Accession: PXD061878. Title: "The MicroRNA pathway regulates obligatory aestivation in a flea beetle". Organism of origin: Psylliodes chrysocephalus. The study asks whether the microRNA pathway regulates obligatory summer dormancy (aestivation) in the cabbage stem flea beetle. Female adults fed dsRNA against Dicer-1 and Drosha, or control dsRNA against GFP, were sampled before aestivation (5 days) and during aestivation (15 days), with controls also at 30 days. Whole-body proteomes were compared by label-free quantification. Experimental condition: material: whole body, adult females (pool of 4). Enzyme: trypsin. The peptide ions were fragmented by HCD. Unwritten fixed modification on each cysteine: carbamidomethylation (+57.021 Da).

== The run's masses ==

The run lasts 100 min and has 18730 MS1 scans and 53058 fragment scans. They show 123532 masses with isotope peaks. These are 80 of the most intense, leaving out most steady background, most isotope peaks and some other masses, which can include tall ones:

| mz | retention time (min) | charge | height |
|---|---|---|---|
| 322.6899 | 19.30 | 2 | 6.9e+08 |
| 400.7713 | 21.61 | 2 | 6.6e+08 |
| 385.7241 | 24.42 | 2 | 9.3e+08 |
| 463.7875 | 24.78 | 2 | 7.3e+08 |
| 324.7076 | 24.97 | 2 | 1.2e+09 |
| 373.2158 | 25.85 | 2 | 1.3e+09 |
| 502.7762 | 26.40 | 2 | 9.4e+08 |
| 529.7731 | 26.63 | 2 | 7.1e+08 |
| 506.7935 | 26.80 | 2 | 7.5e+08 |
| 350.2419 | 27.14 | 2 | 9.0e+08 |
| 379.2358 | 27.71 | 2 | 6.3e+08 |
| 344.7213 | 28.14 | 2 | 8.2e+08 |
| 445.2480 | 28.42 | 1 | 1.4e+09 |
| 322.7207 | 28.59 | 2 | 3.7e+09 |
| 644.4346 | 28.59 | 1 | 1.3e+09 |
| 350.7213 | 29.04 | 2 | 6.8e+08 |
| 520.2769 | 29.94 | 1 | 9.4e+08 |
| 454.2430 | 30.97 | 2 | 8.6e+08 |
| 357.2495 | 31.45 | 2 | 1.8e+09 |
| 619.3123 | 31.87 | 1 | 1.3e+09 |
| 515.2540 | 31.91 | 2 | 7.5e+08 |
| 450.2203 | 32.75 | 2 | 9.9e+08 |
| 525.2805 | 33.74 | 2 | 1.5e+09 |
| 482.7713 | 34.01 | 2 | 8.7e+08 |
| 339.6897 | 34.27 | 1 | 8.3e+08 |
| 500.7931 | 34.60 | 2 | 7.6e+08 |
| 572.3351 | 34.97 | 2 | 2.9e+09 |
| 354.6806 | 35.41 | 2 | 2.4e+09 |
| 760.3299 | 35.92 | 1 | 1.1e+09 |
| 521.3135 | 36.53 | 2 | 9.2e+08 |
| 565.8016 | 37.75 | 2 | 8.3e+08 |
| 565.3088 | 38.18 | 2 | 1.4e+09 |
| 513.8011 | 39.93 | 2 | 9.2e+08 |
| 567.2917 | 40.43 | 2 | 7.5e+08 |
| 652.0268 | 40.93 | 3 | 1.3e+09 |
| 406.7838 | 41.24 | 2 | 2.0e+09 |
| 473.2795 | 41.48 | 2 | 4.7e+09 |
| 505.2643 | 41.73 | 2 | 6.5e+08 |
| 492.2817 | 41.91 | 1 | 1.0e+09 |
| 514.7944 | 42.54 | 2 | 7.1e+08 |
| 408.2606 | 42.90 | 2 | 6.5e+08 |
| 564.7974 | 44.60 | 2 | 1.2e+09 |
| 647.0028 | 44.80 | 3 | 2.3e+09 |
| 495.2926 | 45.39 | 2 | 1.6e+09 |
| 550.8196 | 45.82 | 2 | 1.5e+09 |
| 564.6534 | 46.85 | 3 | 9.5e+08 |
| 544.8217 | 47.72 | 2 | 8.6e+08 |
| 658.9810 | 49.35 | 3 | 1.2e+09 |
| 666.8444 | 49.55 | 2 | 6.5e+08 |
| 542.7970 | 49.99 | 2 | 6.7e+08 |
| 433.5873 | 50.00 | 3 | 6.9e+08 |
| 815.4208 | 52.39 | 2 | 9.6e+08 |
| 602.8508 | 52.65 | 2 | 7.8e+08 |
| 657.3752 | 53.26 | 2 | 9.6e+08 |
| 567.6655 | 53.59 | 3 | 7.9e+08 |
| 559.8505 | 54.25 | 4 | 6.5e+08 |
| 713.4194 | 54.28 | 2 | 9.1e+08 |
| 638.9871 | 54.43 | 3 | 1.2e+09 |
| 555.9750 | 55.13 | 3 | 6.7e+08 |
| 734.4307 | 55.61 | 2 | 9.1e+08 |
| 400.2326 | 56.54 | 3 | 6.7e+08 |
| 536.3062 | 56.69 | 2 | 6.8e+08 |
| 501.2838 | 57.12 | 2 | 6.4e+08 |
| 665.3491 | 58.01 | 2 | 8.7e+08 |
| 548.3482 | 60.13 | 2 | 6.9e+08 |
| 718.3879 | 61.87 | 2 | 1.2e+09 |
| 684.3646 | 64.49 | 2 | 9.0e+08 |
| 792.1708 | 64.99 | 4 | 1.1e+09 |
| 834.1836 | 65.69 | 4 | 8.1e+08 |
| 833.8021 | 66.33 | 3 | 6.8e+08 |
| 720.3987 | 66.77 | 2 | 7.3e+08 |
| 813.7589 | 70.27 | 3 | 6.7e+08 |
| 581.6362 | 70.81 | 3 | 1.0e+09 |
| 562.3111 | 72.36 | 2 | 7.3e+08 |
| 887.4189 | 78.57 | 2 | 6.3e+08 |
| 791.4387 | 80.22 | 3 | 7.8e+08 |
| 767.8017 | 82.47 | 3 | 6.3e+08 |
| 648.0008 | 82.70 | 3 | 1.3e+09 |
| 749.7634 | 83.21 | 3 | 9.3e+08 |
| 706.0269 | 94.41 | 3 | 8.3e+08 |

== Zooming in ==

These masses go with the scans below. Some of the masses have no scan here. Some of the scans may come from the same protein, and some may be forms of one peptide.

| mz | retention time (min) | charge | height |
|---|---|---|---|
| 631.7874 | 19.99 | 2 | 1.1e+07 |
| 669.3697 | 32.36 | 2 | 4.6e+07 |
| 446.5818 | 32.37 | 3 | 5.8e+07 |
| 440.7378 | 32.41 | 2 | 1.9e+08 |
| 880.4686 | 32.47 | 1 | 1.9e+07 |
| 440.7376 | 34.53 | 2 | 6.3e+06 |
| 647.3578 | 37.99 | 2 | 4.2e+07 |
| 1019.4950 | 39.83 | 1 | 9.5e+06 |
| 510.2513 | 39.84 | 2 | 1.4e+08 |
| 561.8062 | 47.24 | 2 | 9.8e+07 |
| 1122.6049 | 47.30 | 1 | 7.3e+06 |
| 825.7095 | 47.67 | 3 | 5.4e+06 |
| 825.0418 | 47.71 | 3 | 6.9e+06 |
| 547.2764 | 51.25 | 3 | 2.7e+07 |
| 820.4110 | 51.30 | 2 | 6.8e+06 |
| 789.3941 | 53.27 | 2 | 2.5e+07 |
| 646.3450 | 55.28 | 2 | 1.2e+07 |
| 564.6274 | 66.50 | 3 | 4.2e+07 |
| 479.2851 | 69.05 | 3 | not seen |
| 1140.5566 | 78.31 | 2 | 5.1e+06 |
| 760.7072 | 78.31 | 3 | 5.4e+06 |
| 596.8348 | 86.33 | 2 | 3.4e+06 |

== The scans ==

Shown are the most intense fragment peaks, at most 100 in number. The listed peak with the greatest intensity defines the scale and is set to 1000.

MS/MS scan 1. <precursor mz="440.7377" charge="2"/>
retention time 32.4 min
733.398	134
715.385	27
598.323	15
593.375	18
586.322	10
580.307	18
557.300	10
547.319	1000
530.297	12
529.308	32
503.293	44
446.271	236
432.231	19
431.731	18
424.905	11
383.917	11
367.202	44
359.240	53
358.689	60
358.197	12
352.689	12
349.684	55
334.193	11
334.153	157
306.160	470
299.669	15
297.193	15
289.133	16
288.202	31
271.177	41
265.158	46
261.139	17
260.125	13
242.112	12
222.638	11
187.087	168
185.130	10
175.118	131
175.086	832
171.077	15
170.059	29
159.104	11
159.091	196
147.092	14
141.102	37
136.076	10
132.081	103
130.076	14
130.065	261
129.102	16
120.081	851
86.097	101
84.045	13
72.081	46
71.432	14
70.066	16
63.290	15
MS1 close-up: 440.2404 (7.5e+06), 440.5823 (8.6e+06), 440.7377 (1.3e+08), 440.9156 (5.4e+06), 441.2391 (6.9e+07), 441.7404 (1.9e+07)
Assignments: imm(L/I) at 86.097, imm(F) at 120.081, imm(W) at 159.091, y1 at 175.118, int(AI) at 185.130, int(TSA-H2O) at 242.112, int(TSA) at 260.125, y5-H2O^2 at 265.158, y2-NH3 at 271.177, y2 at 288.202, a2 at 306.160, b2 at 334.153, y6-H2O^2 at 358.197, y6-NH3^2 at 358.689, y3 at 359.240, y6^2 at 367.202, prec-H2O^2 at 431.731, prec-H2O^2 M+1 at 432.231, y4 at 446.271, y5-H2O at 529.308, y5 at 547.319, y6-H2O at 715.385, y6 at 733.398
Interpretation: FWTSAIR
Match probability: 0.99
Protein: C-type lectin domain-containing protein (PSYICH_LOCUS7228, A0A9P0CVH3)

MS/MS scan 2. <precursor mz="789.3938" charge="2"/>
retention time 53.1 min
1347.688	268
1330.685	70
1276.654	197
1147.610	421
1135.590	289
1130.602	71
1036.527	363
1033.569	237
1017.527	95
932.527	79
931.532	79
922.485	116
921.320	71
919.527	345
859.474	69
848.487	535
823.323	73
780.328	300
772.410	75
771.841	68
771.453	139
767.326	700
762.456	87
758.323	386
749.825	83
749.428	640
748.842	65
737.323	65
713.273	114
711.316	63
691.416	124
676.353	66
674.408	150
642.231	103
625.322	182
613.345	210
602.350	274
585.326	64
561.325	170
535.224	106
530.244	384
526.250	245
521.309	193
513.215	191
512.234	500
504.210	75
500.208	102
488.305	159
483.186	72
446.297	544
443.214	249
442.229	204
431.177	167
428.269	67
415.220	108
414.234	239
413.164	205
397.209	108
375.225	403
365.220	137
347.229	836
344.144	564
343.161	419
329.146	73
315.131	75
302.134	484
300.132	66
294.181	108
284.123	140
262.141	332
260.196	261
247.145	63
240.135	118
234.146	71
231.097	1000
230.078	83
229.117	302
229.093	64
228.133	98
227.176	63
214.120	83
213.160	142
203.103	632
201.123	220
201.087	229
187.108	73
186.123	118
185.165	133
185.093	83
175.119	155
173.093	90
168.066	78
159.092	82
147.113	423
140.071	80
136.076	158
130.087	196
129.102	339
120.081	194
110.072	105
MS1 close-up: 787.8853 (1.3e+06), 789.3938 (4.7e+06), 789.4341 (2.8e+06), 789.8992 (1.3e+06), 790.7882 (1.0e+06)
Assignments: imm(F) at 120.081, y1-H2O at 129.102, y1-NH3 at 130.087, y1 at 147.113, a2 at 203.103, b2 at 231.097, y2 at 262.141, b3-H2O at 284.123, int(NNA) at 300.132, b3 at 302.134, int(AEN) at 315.131, y3 at 375.225, b4-H2O at 413.164, b4 at 431.177, y4 at 488.305, y5-NH3 at 585.326, y5 at 602.350, b6-NH3 at 642.231, b7-NH3 at 713.273, y7 at 848.487, y8 at 919.527, y9 at 1033.569, y10 at 1147.610, y11 at 1276.654, y12 at 1347.688
Interpretation: TEAENNAVFNILDK
Match probability: 0.99
Protein: C-type lectin domain-containing protein (PSYICH_LOCUS7228, A0A9P0CVH3)

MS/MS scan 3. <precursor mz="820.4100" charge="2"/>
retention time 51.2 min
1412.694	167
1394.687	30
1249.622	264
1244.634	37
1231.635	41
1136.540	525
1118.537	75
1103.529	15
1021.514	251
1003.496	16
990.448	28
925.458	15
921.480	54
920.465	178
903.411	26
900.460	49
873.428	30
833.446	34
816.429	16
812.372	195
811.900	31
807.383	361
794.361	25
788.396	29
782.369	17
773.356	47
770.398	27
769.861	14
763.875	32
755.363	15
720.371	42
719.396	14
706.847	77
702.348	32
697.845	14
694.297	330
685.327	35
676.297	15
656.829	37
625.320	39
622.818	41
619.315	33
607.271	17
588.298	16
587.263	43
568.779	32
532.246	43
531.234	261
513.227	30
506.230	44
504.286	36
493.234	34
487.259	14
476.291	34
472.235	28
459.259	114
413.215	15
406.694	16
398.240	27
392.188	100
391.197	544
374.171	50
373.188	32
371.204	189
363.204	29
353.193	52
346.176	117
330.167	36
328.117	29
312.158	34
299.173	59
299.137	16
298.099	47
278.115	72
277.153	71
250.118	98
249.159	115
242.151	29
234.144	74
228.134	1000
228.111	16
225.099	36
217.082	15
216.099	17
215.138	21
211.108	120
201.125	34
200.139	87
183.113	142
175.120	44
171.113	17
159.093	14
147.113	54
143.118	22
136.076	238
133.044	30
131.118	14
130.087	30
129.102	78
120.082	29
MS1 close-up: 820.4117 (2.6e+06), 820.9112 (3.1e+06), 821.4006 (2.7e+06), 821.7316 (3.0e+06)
Assignments: y1-H2O at 129.102, y1-NH3 at 130.087, imm(C(cam)) at 133.044, imm(Y) at 136.076, y1 at 147.113, a2 at 200.139, b2-NH3 at 211.108, int(TL) at 215.138, int(DT) at 217.082, int(HS) at 225.099, b2 at 228.134, y2 at 234.144, int(YL-CO) at 249.159, int(NY-CO) at 250.118, int(YL) at 277.153, int(NY) at 278.115, int(CH) at 298.099, int(LDT-H2O) at 312.158, int(LDT) at 330.167, y3-H2O at 353.193, a3 at 363.204, y3 at 371.204, b3-H2O at 373.188, b3-NH3 at 374.171, b3 at 391.197, b4-NH3 at 487.259, b4 at 504.286, y4-H2O at 513.227, y4 at 531.234, y9^2 at 568.779, b5 at 619.315, y10^2 at 625.320, y5 at 694.297, y11-H2O^2 at 697.845, b6-H2O at 702.348, y11^2 at 706.847, y12-NH3^2 at 755.363, y12^2 at 763.875, y6 at 807.383, prec-NH3^2 at 811.900, b7 at 833.446, y7 at 920.465, y8-H2O at 1003.496, y8 at 1021.514, y9-H2O at 1118.537, y9 at 1136.540, y10 at 1249.622, y11-H2O at 1394.687, y11 at 1412.694
Interpretation: LNYLDTLLYCHSK
Match probability: 0.99
Protein: C-type lectin domain-containing protein (PSYICH_LOCUS7228, A0A9P0CVH3)

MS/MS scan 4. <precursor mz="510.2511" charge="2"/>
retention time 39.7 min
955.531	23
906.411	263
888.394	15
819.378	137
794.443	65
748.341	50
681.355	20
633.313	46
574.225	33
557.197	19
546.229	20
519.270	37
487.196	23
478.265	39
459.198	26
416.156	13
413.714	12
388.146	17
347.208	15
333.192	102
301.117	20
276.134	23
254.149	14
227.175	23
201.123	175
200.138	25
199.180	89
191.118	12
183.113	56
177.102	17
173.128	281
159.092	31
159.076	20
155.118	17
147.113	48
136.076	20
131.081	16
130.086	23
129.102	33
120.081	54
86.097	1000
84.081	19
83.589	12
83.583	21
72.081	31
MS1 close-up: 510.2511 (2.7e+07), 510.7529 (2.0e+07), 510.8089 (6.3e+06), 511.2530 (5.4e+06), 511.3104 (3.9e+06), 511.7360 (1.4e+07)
Assignments: imm(K-NH3) at 84.081, imm(L/I) at 86.097, y1-H2O at 129.102, y1-NH3 at 130.086, int(SA-CO) at 131.081, y1 at 147.113, int(SA) at 159.076, imm(W) at 159.092, a2 at 173.128, b2-H2O at 183.113, b2 at 201.123, b3-H2O at 254.149, int(ADN) at 301.117, y2 at 333.192, int(SADN) at 388.146, int(DNW) at 416.156, int(ADNW) at 487.196, y3 at 519.270, y4 at 633.313, y5 at 748.341, y6 at 819.378, y7-H2O at 888.394, y7 at 906.411
Interpretation: ISADNWWK
Match probability: 0.99
Protein: C-type lectin domain-containing protein (PSYICH_LOCUS7228, A0A9P0CVH3)

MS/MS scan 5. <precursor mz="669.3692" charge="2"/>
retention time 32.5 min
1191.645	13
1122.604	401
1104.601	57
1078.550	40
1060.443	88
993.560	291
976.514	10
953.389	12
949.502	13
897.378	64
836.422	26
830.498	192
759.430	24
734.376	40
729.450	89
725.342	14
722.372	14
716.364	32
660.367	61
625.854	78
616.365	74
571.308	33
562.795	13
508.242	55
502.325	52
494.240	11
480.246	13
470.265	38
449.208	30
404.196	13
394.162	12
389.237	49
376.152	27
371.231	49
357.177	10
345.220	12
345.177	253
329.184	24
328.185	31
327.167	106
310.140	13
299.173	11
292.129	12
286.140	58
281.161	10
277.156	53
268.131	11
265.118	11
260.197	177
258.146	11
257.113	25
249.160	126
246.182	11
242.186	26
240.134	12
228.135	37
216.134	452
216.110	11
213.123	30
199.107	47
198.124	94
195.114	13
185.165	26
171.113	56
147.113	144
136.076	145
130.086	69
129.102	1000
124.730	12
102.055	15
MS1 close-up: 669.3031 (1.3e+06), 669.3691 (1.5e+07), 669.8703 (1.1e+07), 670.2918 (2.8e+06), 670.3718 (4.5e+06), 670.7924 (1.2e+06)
Assignments: imm(E) at 102.055, y1-H2O at 129.102, y1-NH3 at 130.086, imm(Y) at 136.076, y1 at 147.113, b2-H2O at 198.124, b2-NH3 at 199.107, b2 at 216.134, int(LN) at 228.135, int(KE-H2O) at 240.134, y2-H2O at 242.186, int(KE) at 258.146, y2 at 260.197, int(YT) at 265.118, b3-H2O at 327.167, int(TLN) at 329.184, b3 at 345.177, int(NLE) at 357.177, y3-H2O at 371.231, int(EYT-H2O) at 376.152, y3 at 389.237, int(EYT) at 394.162, int(LNLE) at 470.265, a4 at 480.246, y4 at 502.325, b4 at 508.242, y5 at 616.365, y10^2 at 625.854, prec-H2O^2 at 660.367, b6 at 722.372, y6 at 729.450, y7 at 830.498, b7 at 836.422, b8 at 949.502, y8 at 993.560, b9 at 1078.550, y9-H2O at 1104.601, y9 at 1122.604
Interpretation: SKEYTLNLELK
Match probability: 0.99
Protein: C-type lectin domain-containing protein (PSYICH_LOCUS7228, A0A9P0CVH3)

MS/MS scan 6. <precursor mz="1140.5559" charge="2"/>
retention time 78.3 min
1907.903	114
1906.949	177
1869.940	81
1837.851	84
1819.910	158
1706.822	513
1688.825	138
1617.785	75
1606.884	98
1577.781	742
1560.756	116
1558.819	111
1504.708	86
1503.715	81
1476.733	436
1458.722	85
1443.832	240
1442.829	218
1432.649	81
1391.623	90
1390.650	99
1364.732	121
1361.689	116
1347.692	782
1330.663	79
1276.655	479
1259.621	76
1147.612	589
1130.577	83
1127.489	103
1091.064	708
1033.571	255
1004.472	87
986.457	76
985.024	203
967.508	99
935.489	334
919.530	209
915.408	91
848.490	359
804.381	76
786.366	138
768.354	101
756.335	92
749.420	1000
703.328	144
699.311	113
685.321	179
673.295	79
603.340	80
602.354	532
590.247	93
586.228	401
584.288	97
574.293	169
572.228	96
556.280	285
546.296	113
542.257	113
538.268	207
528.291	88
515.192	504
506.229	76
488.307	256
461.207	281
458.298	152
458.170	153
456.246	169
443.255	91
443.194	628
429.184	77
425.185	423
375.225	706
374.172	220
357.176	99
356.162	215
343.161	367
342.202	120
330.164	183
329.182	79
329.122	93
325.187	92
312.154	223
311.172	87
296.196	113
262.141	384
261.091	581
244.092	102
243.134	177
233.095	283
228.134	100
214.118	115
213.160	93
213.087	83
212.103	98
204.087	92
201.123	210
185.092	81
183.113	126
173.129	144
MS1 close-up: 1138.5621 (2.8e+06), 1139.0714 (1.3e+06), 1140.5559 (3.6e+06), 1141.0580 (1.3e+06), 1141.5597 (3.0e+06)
Against scan 2, the neutral mass is about 702.32 Da heavier. The peaks in common include scan 2's y4, y5, y7, y8, y9, y10, y11 and y12. Moved by the same mass: scan 2's b3 to 1004.472 (b9 here).
Assignments: int(LS-CO) at 173.129, int(LS-H2O) at 183.113, int(LS) at 201.123, int(NI) at 228.134, a2 at 233.095, int(LE) at 243.134, int(EN) at 244.092, b2 at 261.091, y2 at 262.141, int(SLE-H2O) at 312.154, int(SLE) at 330.164, int(ILD) at 342.202, b3-H2O at 356.162, b3 at 374.172, y3 at 375.225, b4-H2O at 443.194, int(NILD) at 456.246, b4 at 461.207, y4 at 488.307, a5 at 546.296, b5-H2O at 556.280, b5 at 574.293, y5 at 602.354, b6-H2O at 685.321, b6 at 703.328, y6 at 749.420, b7-H2O at 786.366, b7 at 804.381, y7 at 848.490, b8-H2O at 915.408, y8 at 919.530, b9-H2O at 986.457, b9 at 1004.472, y9 at 1033.571, y10-NH3 at 1130.577, y10 at 1147.612, y11-NH3 at 1259.621, y11 at 1276.655, y12-NH3 at 1330.663, y12 at 1347.692, y13-H2O at 1458.722, y13 at 1476.733, y14-NH3 at 1560.756, y14 at 1577.781, y15-H2O at 1688.825, y15 at 1706.822, y16 at 1819.910, y17 at 1906.949
Interpretation: EMLSLETEAENNAVFNILDK
Match probability: 0.99
Protein: C-type lectin domain-containing protein (PSYICH_LOCUS7228, A0A9P0CVH3)

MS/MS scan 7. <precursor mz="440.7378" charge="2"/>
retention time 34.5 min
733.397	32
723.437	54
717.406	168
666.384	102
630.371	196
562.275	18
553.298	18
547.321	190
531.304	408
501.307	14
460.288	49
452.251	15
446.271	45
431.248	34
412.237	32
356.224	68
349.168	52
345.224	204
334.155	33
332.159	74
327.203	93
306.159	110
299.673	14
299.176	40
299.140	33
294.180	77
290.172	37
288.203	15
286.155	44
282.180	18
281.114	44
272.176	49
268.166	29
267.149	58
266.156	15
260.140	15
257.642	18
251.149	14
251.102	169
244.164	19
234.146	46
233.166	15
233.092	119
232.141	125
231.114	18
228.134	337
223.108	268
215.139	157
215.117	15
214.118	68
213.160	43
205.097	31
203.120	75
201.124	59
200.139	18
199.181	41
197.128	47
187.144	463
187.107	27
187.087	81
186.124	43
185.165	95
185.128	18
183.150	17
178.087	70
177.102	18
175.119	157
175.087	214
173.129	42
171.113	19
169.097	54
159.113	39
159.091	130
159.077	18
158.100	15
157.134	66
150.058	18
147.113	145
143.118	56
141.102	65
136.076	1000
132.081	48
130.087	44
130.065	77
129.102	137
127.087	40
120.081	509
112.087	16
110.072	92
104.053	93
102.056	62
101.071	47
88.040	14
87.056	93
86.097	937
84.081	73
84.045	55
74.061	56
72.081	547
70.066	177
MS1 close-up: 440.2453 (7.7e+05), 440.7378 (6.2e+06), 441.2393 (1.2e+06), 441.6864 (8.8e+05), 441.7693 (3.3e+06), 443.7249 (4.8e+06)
The same precursor as scan 1, but 2 min later. Shared peaks include scan 1's b2, y1, y2, y4, y5 and y6.
Assignments: imm(T) at 74.061, imm(L/I) at 86.097, imm(R-NH3) at 112.087, imm(F) at 120.081, imm(W) at 159.091, y1 at 175.119, y2 at 288.203, a2 at 306.159, b2 at 334.155, y4 at 446.271, y5 at 547.321, y6 at 733.397
Interpretation: FWTSAIR
Match probability: 0.95
Protein: C-type lectin domain-containing protein (PSYICH_LOCUS7228, A0A9P0CVH3)

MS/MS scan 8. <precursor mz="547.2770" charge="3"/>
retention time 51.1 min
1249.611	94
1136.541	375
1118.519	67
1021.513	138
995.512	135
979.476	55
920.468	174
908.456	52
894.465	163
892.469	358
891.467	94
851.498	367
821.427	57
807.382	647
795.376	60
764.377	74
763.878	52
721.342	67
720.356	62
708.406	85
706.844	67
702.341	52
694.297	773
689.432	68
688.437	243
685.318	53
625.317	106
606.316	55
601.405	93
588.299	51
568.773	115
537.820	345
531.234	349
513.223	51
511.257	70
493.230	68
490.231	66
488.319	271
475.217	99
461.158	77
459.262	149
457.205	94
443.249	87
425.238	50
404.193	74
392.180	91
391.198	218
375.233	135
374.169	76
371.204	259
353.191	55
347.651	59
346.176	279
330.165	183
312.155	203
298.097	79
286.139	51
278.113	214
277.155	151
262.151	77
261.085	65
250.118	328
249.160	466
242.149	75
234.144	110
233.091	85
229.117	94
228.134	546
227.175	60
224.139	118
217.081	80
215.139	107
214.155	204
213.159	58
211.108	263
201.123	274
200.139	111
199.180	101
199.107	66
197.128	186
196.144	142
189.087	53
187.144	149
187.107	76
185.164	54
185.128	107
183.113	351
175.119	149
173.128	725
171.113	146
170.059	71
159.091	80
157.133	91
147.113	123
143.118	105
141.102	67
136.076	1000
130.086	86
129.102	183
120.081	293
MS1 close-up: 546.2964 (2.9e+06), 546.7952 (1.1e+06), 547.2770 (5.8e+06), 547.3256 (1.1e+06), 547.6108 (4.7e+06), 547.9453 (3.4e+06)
The same neutral mass as scan 3, at another charge and at about the same time. The peaks in common include scan 3's y5, y6, y7, y8, y9, y9^2, y10^2 and y11^2.
Assignments: y1-H2O at 129.102, y1-NH3 at 130.086, imm(Y) at 136.076, y1 at 147.113, a2 at 200.139, b2-NH3 at 211.108, b2 at 228.134, y2 at 234.144, int(LDT-H2O) at 312.155, int(LDT) at 330.165, y5^2 at 347.651, y3-H2O at 353.191, y3 at 371.204, b3-NH3 at 374.169, b3 at 391.198, int(YLD) at 392.180, y6^2 at 404.193, int(LDTL) at 443.249, int(YCH) at 461.158, int(YLDT) at 493.230, y8^2 at 511.257, y4-H2O at 513.223, y4 at 531.234, y9^2 at 568.773, y10^2 at 625.317, y5 at 694.297, b6-H2O at 702.341, y11^2 at 706.844, b6 at 720.356, y6 at 807.382, y7 at 920.468, y8 at 1021.513, y9-H2O at 1118.519, y9 at 1136.541
Interpretation: LNYLDTLLYCHSK
Match probability: 0.99
Protein: C-type lectin domain-containing protein (PSYICH_LOCUS7228, A0A9P0CVH3)

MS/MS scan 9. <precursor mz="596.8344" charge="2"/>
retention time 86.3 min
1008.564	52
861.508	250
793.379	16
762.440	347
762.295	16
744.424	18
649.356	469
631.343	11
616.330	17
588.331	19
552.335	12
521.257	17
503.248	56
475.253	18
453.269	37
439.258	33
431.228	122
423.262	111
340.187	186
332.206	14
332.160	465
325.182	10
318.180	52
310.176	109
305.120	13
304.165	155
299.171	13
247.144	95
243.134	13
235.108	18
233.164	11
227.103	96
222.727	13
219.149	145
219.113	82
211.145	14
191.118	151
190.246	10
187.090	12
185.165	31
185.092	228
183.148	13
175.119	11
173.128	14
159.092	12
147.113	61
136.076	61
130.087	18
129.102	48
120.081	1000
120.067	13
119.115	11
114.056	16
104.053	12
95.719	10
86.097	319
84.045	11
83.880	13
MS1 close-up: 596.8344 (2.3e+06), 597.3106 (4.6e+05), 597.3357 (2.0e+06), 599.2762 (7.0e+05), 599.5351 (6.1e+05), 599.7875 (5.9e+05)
Assignments: imm(E-H2O) at 84.045, imm(L/I) at 86.097, b1 at 114.056, imm(F) at 120.081, y1-H2O at 129.102, y1-NH3 at 130.087, imm(Y) at 136.076, y1 at 147.113, int(LP-CO) at 183.148, b2 at 185.092, int(AF-CO) at 191.118, int(LP) at 211.145, int(AF) at 219.113, int(FV-CO) at 219.149, int(PE) at 227.103, int(EL) at 243.134, int(FV) at 247.144, a3 at 304.165, y2 at 310.176, int(AFV) at 318.180, y5^2 at 325.182, b3 at 332.160, int(LPE) at 340.187, y3 at 423.262, b4 at 431.228, int(VLPE) at 439.258, int(LPEL) at 453.269, int(PELY) at 503.248, y5-H2O at 631.343, y5 at 649.356, y6-H2O at 744.424, y6 at 762.440, y7 at 861.508
Interpretation: (+42.01)-AAFVLPELYK
Match probability: 0.99
Protein: Uncharacterized protein (PSYICH_LOCUS9494, A0A9P0GEP9)

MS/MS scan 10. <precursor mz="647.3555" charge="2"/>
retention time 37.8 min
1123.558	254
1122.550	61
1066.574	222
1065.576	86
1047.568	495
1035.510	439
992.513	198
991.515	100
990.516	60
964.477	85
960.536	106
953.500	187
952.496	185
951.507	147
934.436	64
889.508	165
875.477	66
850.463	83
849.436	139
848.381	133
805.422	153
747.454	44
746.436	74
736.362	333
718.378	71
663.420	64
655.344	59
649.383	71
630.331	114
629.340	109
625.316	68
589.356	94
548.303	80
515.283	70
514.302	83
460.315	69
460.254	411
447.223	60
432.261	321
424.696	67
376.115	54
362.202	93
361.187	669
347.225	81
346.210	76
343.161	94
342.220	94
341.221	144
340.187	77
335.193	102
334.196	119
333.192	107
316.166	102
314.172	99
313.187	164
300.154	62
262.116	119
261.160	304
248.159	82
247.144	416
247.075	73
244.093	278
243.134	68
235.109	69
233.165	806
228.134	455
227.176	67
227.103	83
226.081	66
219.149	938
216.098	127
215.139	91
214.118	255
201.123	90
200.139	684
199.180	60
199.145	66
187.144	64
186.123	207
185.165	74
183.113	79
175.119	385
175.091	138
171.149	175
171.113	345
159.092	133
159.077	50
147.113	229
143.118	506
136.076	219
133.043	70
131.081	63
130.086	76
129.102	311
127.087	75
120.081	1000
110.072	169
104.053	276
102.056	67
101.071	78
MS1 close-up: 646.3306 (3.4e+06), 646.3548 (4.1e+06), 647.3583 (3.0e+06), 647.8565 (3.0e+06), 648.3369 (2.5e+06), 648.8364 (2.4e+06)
Assignments: imm(E) at 102.056, imm(F) at 120.081, y1-H2O at 129.102, y1-NH3 at 130.086, y1 at 147.113, a2 at 219.149, b2 at 247.144, y2 at 248.159, b3-H2O at 316.166, int(NVE) at 343.161, y3 at 347.225, y4 at 460.315, y10-H2O^2 at 515.283, y5 at 589.356, y9 at 960.536, y10 at 1047.568
Interpretation: VFSASNVELVTK
Match probability: 0.99
Protein: Ankyrin repeat domain-containing protein (PSYICH_LOCUS6777, A0A9P0GDW0)

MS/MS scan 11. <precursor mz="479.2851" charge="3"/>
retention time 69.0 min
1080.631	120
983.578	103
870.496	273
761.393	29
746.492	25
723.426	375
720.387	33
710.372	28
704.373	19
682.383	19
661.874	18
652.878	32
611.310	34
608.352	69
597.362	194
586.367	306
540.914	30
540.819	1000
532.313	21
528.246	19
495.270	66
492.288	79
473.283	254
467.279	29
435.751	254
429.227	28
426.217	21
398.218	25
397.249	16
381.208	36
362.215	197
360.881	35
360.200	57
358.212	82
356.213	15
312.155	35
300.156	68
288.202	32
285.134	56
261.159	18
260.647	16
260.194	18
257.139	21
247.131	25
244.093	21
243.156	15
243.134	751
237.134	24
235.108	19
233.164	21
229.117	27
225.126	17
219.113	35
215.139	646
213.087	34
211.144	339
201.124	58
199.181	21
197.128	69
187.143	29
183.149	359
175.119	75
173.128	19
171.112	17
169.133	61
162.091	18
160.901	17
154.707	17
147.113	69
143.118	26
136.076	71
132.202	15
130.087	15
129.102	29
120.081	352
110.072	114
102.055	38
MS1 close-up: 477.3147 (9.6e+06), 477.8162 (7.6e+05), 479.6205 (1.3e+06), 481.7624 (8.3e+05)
Assignments: imm(E) at 102.055, imm(H) at 110.072, imm(F) at 120.081, y1 at 175.119, int(IP-CO) at 183.149, int(IP) at 211.144, a2 at 215.139, b2-H2O at 225.126, int(LF-CO) at 233.164, b2 at 243.134, int(FH-CO) at 257.139, int(LF) at 261.159, int(FH) at 285.134, int(PLF) at 358.212, y3 at 360.200, y9^3 at 360.881, y6^2 at 362.215, int(LFH) at 398.218, y7^2 at 435.751, y4 at 473.283, y8^2 at 492.288, int(PLFH) at 495.270, y9^2 at 540.819, y5 at 586.367, y10^2 at 597.362, int(PLFHI) at 608.352, y11-H2O^2 at 652.878, y6 at 723.426, y7 at 870.496, y8 at 983.578, y9 at 1080.631
Interpretation: IEIPLFHILNAR
Match probability: 0.99
Protein: Ankyrin repeat domain-containing protein (PSYICH_LOCUS6777, A0A9P0GDW0)

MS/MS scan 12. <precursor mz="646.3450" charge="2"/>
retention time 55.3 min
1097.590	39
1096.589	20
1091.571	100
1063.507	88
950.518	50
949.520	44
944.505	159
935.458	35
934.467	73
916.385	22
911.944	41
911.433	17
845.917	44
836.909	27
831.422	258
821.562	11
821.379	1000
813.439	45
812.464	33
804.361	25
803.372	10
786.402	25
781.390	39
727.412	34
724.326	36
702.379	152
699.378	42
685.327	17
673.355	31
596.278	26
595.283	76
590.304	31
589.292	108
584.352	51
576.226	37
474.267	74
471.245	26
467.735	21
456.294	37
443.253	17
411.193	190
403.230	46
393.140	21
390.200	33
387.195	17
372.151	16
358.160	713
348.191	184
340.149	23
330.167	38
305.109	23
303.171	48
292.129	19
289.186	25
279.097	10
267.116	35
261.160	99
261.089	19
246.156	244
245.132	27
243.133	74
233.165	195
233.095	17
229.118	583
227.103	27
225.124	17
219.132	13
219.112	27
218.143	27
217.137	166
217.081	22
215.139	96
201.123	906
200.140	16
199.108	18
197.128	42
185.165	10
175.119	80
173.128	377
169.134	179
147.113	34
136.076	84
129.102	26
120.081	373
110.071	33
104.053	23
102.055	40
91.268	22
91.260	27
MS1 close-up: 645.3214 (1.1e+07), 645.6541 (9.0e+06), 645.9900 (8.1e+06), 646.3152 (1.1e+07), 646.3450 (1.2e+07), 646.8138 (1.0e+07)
Assignments: imm(E) at 102.055, imm(F) at 120.081, y1-H2O at 129.102, y1 at 147.113, a2 at 173.128, y2-H2O at 200.140, b2 at 201.123, y3 at 289.186, b3 at 348.191, int(DANA) at 372.151, int(FLE) at 390.200, y4 at 403.230, y5 at 474.267, y6 at 589.292, y7 at 702.379, y8 at 831.422, y9 at 944.505, y10 at 1091.571
Interpretation: SLFLELDANAAK
Match probability: 0.90
Protein: LIM zinc-binding domain-containing protein (PSYICH_LOCUS9173, A0A9P0D013)
Probably mixed in: DIEIPESFDAR/2 at m/z 646.31, with y1 at 175.119, b2 at 229.118, y2 at 246.156, b3 at 358.160, b4 at 471.245, y5 at 595.283, y6 at 724.326, y7 at 821.379, y8 at 934.467, y9 at 1063.507

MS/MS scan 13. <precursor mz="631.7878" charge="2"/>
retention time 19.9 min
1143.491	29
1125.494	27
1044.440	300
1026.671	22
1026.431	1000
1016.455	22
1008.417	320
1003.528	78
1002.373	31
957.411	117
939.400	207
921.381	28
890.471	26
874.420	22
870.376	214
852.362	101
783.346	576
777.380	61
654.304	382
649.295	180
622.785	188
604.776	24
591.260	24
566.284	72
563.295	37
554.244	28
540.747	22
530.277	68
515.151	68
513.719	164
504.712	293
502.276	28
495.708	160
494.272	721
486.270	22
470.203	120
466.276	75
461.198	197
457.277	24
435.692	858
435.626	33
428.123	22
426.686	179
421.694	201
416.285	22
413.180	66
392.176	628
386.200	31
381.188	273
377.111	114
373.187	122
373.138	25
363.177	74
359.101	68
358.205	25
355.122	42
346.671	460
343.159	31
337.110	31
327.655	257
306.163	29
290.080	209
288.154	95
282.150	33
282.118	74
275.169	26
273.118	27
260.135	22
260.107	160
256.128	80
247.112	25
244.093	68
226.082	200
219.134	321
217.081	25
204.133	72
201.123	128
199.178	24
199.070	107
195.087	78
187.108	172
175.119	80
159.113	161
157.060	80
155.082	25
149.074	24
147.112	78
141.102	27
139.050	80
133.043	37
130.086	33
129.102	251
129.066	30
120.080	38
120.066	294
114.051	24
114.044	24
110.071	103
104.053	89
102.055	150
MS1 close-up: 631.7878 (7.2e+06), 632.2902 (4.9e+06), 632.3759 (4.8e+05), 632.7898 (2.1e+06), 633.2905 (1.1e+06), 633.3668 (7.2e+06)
Assignments: y1-H2O at 102.055, imm(H) at 110.071, y1 at 120.066, imm(C(cam)) at 133.043, int(SV-CO) at 159.113, int(SV) at 187.108, b2 at 195.087, int(ES-H2O) at 199.070, y2-H2O at 201.123, int(ES) at 217.081, y2 at 219.134, b3 at 282.118, y3-H2O at 288.154, int(CE) at 290.080, y3 at 306.163, b6^2 at 327.655, int(CES-H2O) at 359.101, b4-H2O at 363.177, int(VIC) at 373.187, int(CES) at 377.111, b4 at 381.188, b7^2 at 392.176, b8-H2O^2 at 426.686, b8^2 at 435.692, a5 at 466.276, b9-H2O^2 at 470.203, b5 at 494.272, b10-H2O^2 at 513.719, y6-H2O at 591.260, prec-H2O^2 at 622.785, b6 at 654.304, b7 at 783.346, b8-H2O at 852.362, b8 at 870.376, b9-H2O at 939.400, b9 at 957.411, b10-H2O at 1026.431, b10 at 1044.440
Interpretation: HGSVICESSSVT
Match probability: 0.99
Protein: C-type lectin domain-containing protein (PSYICH_LOCUS7228, A0A9P0CVH3)

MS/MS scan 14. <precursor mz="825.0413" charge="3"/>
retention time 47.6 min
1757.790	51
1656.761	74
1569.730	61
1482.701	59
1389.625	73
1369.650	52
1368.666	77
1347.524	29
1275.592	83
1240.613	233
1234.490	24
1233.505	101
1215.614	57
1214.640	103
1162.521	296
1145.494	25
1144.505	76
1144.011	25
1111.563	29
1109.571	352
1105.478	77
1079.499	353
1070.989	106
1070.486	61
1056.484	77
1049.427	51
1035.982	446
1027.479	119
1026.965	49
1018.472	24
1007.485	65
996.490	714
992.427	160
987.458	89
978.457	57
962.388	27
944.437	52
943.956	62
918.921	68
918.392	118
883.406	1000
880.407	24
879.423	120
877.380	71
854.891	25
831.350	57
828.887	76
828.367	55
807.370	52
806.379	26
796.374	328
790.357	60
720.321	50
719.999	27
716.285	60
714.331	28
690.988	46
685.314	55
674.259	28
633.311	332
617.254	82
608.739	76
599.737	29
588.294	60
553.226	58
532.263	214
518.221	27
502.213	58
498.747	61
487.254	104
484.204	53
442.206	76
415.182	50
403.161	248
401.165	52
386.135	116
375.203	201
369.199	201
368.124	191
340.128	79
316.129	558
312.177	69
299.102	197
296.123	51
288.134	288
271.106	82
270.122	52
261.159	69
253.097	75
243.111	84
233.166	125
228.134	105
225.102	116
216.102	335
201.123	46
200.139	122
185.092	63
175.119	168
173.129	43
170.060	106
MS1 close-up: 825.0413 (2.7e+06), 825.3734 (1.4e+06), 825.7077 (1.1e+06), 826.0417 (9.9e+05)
Assignments: int(LS-CO) at 173.129, y1 at 175.119, int(SP) at 185.092, int(LS) at 201.123, int(NQ) at 243.111, a2 at 288.134, y2 at 312.177, b2 at 316.129, y3 at 369.199, int(ESPS) at 401.165, b3 at 403.161, int(PSET) at 415.182, y7^2 at 442.206, y8^2 at 498.747, int(PSETS) at 502.213, y4 at 532.263, y5 at 633.311, y18^3 at 690.988, b6 at 716.285, y19^3 at 719.999, y6 at 796.374, y14^2 at 828.887, y15^2 at 879.423, y7 at 883.406, y17-H2O^2 at 978.457, y17^2 at 987.458, y8 at 996.490, y18-H2O^2 at 1026.965, y18-NH3^2 at 1027.479, y18^2 at 1035.982, y19-H2O^2 at 1070.486, y19-NH3^2 at 1070.989, y19^2 at 1079.499, y9 at 1109.571, y20^2 at 1144.011, b11 at 1233.505, y10 at 1240.613, b12-NH3 at 1347.524, y11 at 1368.666, y12 at 1482.701, y13 at 1569.730, y14 at 1656.761
Interpretation: WESPSETSSNQMLLSYTYGHR
Match probability: 0.99
Protein: C-type lectin domain-containing protein (PSYICH_LOCUS7228, A0A9P0CVH3)

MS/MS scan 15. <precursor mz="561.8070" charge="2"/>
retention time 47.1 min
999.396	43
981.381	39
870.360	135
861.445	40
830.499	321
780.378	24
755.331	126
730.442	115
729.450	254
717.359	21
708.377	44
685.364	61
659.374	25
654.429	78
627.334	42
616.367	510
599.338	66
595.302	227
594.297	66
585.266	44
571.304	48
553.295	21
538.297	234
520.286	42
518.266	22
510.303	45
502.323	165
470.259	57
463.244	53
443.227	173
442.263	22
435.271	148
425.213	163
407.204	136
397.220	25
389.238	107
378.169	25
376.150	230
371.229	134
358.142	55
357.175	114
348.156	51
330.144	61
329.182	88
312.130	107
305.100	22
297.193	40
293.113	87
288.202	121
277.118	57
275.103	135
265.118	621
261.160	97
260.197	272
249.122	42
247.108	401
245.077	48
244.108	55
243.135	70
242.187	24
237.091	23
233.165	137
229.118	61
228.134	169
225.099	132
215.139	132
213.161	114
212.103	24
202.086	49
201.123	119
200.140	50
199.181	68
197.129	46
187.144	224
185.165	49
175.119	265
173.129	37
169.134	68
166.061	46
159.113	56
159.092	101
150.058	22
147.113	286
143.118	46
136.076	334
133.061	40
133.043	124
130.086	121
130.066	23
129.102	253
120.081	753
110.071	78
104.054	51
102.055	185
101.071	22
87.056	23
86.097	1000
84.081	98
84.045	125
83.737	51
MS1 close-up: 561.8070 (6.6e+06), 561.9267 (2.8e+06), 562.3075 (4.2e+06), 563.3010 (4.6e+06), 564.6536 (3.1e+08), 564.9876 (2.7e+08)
Compared with scan 5, this peptide measures about 215.12 Da lighter. The peaks in common include scan 5's y1, y2, y3, y4, y5, y6 and y7. Moved by the same mass: scan 5's b4 to 293.113 (b2 here).
Assignments: imm(E-H2O) at 84.045, imm(K-NH3) at 84.081, imm(L/I) at 86.097, imm(N) at 87.056, a1 at 102.055, y1-H2O at 129.102, y1-NH3 at 130.086, imm(Y) at 136.076, y1 at 147.113, y2-H2O at 242.187, y2 at 260.197, a2 at 265.118, b2-H2O at 275.103, b2 at 293.113, int(TLN) at 329.182, int(NLE) at 357.175, y3-H2O at 371.229, b3-H2O at 376.150, y3 at 389.238, int(TLNL) at 442.263, int(LNLE) at 470.259, y4 at 502.323, prec-NH3^2 at 553.295, y5-NH3 at 599.338, y5 at 616.367, y6 at 729.450, y7 at 830.499
Interpretation: EYTLNLELK
Match probability: 0.99
Protein: C-type lectin domain-containing protein (PSYICH_LOCUS7228, A0A9P0CVH3)
Probably mixed in: SHSIIFEDCCFLR/3 at m/z 561.93, with y1 at 175.119, b2 at 225.099, y2 at 288.202, b3 at 312.130, b4 at 425.213, y3 at 435.271, b5 at 538.297, y4 at 595.302, b6 at 685.364, y5 at 755.331, y6 at 870.360, y7 at 999.396

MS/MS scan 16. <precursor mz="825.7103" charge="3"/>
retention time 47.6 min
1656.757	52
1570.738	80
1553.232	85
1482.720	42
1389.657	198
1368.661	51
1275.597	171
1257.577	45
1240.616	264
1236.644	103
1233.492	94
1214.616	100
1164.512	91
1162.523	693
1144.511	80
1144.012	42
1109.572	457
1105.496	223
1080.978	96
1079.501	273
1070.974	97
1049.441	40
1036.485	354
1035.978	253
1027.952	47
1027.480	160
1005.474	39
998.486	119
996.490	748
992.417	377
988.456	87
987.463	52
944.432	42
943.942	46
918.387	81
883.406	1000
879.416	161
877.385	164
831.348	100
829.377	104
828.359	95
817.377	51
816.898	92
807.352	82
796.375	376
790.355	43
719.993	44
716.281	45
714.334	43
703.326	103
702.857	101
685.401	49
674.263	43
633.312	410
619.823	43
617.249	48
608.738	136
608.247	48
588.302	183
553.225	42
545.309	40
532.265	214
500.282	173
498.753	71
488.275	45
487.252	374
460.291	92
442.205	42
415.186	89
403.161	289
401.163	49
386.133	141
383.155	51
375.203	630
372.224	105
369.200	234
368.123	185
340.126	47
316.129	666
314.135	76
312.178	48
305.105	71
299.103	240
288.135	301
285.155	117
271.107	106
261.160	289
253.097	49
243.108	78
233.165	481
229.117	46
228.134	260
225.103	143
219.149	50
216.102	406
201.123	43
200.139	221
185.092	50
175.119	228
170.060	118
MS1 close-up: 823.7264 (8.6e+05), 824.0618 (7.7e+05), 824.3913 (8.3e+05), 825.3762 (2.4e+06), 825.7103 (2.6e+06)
Assignments: y1 at 175.119, int(SP) at 185.092, int(LS) at 201.123, int(NQ) at 243.108, a2 at 288.135, y2 at 312.178, int(ESP) at 314.135, b2 at 316.129, y3 at 369.200, b3 at 403.161, y7^2 at 442.205, y8^2 at 498.753, y4 at 532.265, y5 at 633.312, b6 at 716.281, y6 at 796.375, y15^2 at 879.416, y7 at 883.406, y16^2 at 943.942, y17^2 at 987.463, y8 at 996.490, y18-NH3^2 at 1027.480, y18^2 at 1035.978, y18^2 M+1 at 1036.485, y19-NH3^2 at 1070.974, y19^2 at 1079.501, y9 at 1109.572, y20^2 at 1144.012, y20^2 M+1 at 1144.511, b11 at 1233.492, y10 at 1240.616, y11 at 1368.661, y12 at 1482.720, y14 at 1656.757
Interpretation: WESPSETSSNQMLLSYTYGHR via the M+2 peak
Match probability: 0.99
Protein: C-type lectin domain-containing protein (PSYICH_LOCUS7228, A0A9P0CVH3)

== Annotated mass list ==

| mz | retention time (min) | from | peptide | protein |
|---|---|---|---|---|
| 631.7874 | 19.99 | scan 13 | HGSVICESSSVT | C-type lectin domain-containing protein (A0A9P0CVH3) |
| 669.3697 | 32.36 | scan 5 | SKEYTLNLELK | C-type lectin domain-containing protein (A0A9P0CVH3) |
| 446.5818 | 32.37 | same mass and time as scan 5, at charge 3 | SKEYTLNLELK | C-type lectin domain-containing protein (A0A9P0CVH3) |
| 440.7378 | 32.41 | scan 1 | FWTSAIR | C-type lectin domain-containing protein (A0A9P0CVH3) |
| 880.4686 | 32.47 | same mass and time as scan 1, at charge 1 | FWTSAIR | C-type lectin domain-containing protein (A0A9P0CVH3) |
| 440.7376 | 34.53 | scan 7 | FWTSAIR | C-type lectin domain-containing protein (A0A9P0CVH3) |
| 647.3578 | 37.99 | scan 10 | VFSASNVELVTK | Ankyrin repeat domain-containing protein (A0A9P0GDW0) |
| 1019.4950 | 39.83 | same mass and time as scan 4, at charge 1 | ISADNWWK | C-type lectin domain-containing protein (A0A9P0CVH3) |
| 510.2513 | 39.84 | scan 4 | ISADNWWK | C-type lectin domain-containing protein (A0A9P0CVH3) |
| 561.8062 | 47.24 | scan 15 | EYTLNLELK | C-type lectin domain-containing protein (A0A9P0CVH3) |
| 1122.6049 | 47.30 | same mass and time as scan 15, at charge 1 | EYTLNLELK | C-type lectin domain-containing protein (A0A9P0CVH3) |
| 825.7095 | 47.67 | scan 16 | WESPSETSSNQMLLSYTYGHR via the M+2 peak | C-type lectin domain-containing protein (A0A9P0CVH3) |
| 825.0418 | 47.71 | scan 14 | WESPSETSSNQMLLSYTYGHR | C-type lectin domain-containing protein (A0A9P0CVH3) |
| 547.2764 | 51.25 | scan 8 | LNYLDTLLYCHSK | C-type lectin domain-containing protein (A0A9P0CVH3) |
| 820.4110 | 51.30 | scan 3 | LNYLDTLLYCHSK | C-type lectin domain-containing protein (A0A9P0CVH3) |
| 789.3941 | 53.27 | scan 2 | TEAENNAVFNILDK | C-type lectin domain-containing protein (A0A9P0CVH3) |
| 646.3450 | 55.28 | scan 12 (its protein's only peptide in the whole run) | SLFLELDANAAK | LIM zinc-binding domain-containing protein (A0A9P0D013) (rests on one peptide) |
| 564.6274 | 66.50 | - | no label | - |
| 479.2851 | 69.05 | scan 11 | IEIPLFHILNAR | Ankyrin repeat domain-containing protein (A0A9P0GDW0) |
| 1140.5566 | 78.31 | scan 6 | EMLSLETEAENNAVFNILDK | C-type lectin domain-containing protein (A0A9P0CVH3) |
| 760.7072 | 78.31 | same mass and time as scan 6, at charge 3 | EMLSLETEAENNAVFNILDK | C-type lectin domain-containing protein (A0A9P0CVH3) |
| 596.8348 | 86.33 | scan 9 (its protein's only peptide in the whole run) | (+42.01)-AAFVLPELYK | Uncharacterized protein (A0A9P0GEP9) (rests on one peptide) |

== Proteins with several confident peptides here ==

- Scans 1, 2, 3, 4, 5, 6, 7, 8, 13, 14, 15 and 16: 9 peptides of C-type lectin domain-containing protein (PSYICH_LOCUS7228, A0A9P0CVH3). These scans cover residues 44-67, 70-89, 100-106, 125-153 and 160-171 of its 172 residues.
- Scans 10 and 11: 2 peptides of Ankyrin repeat domain-containing protein (PSYICH_LOCUS6777, A0A9P0GDW0). These scans cover residues 266-277 and 413-424 of its 606 residues.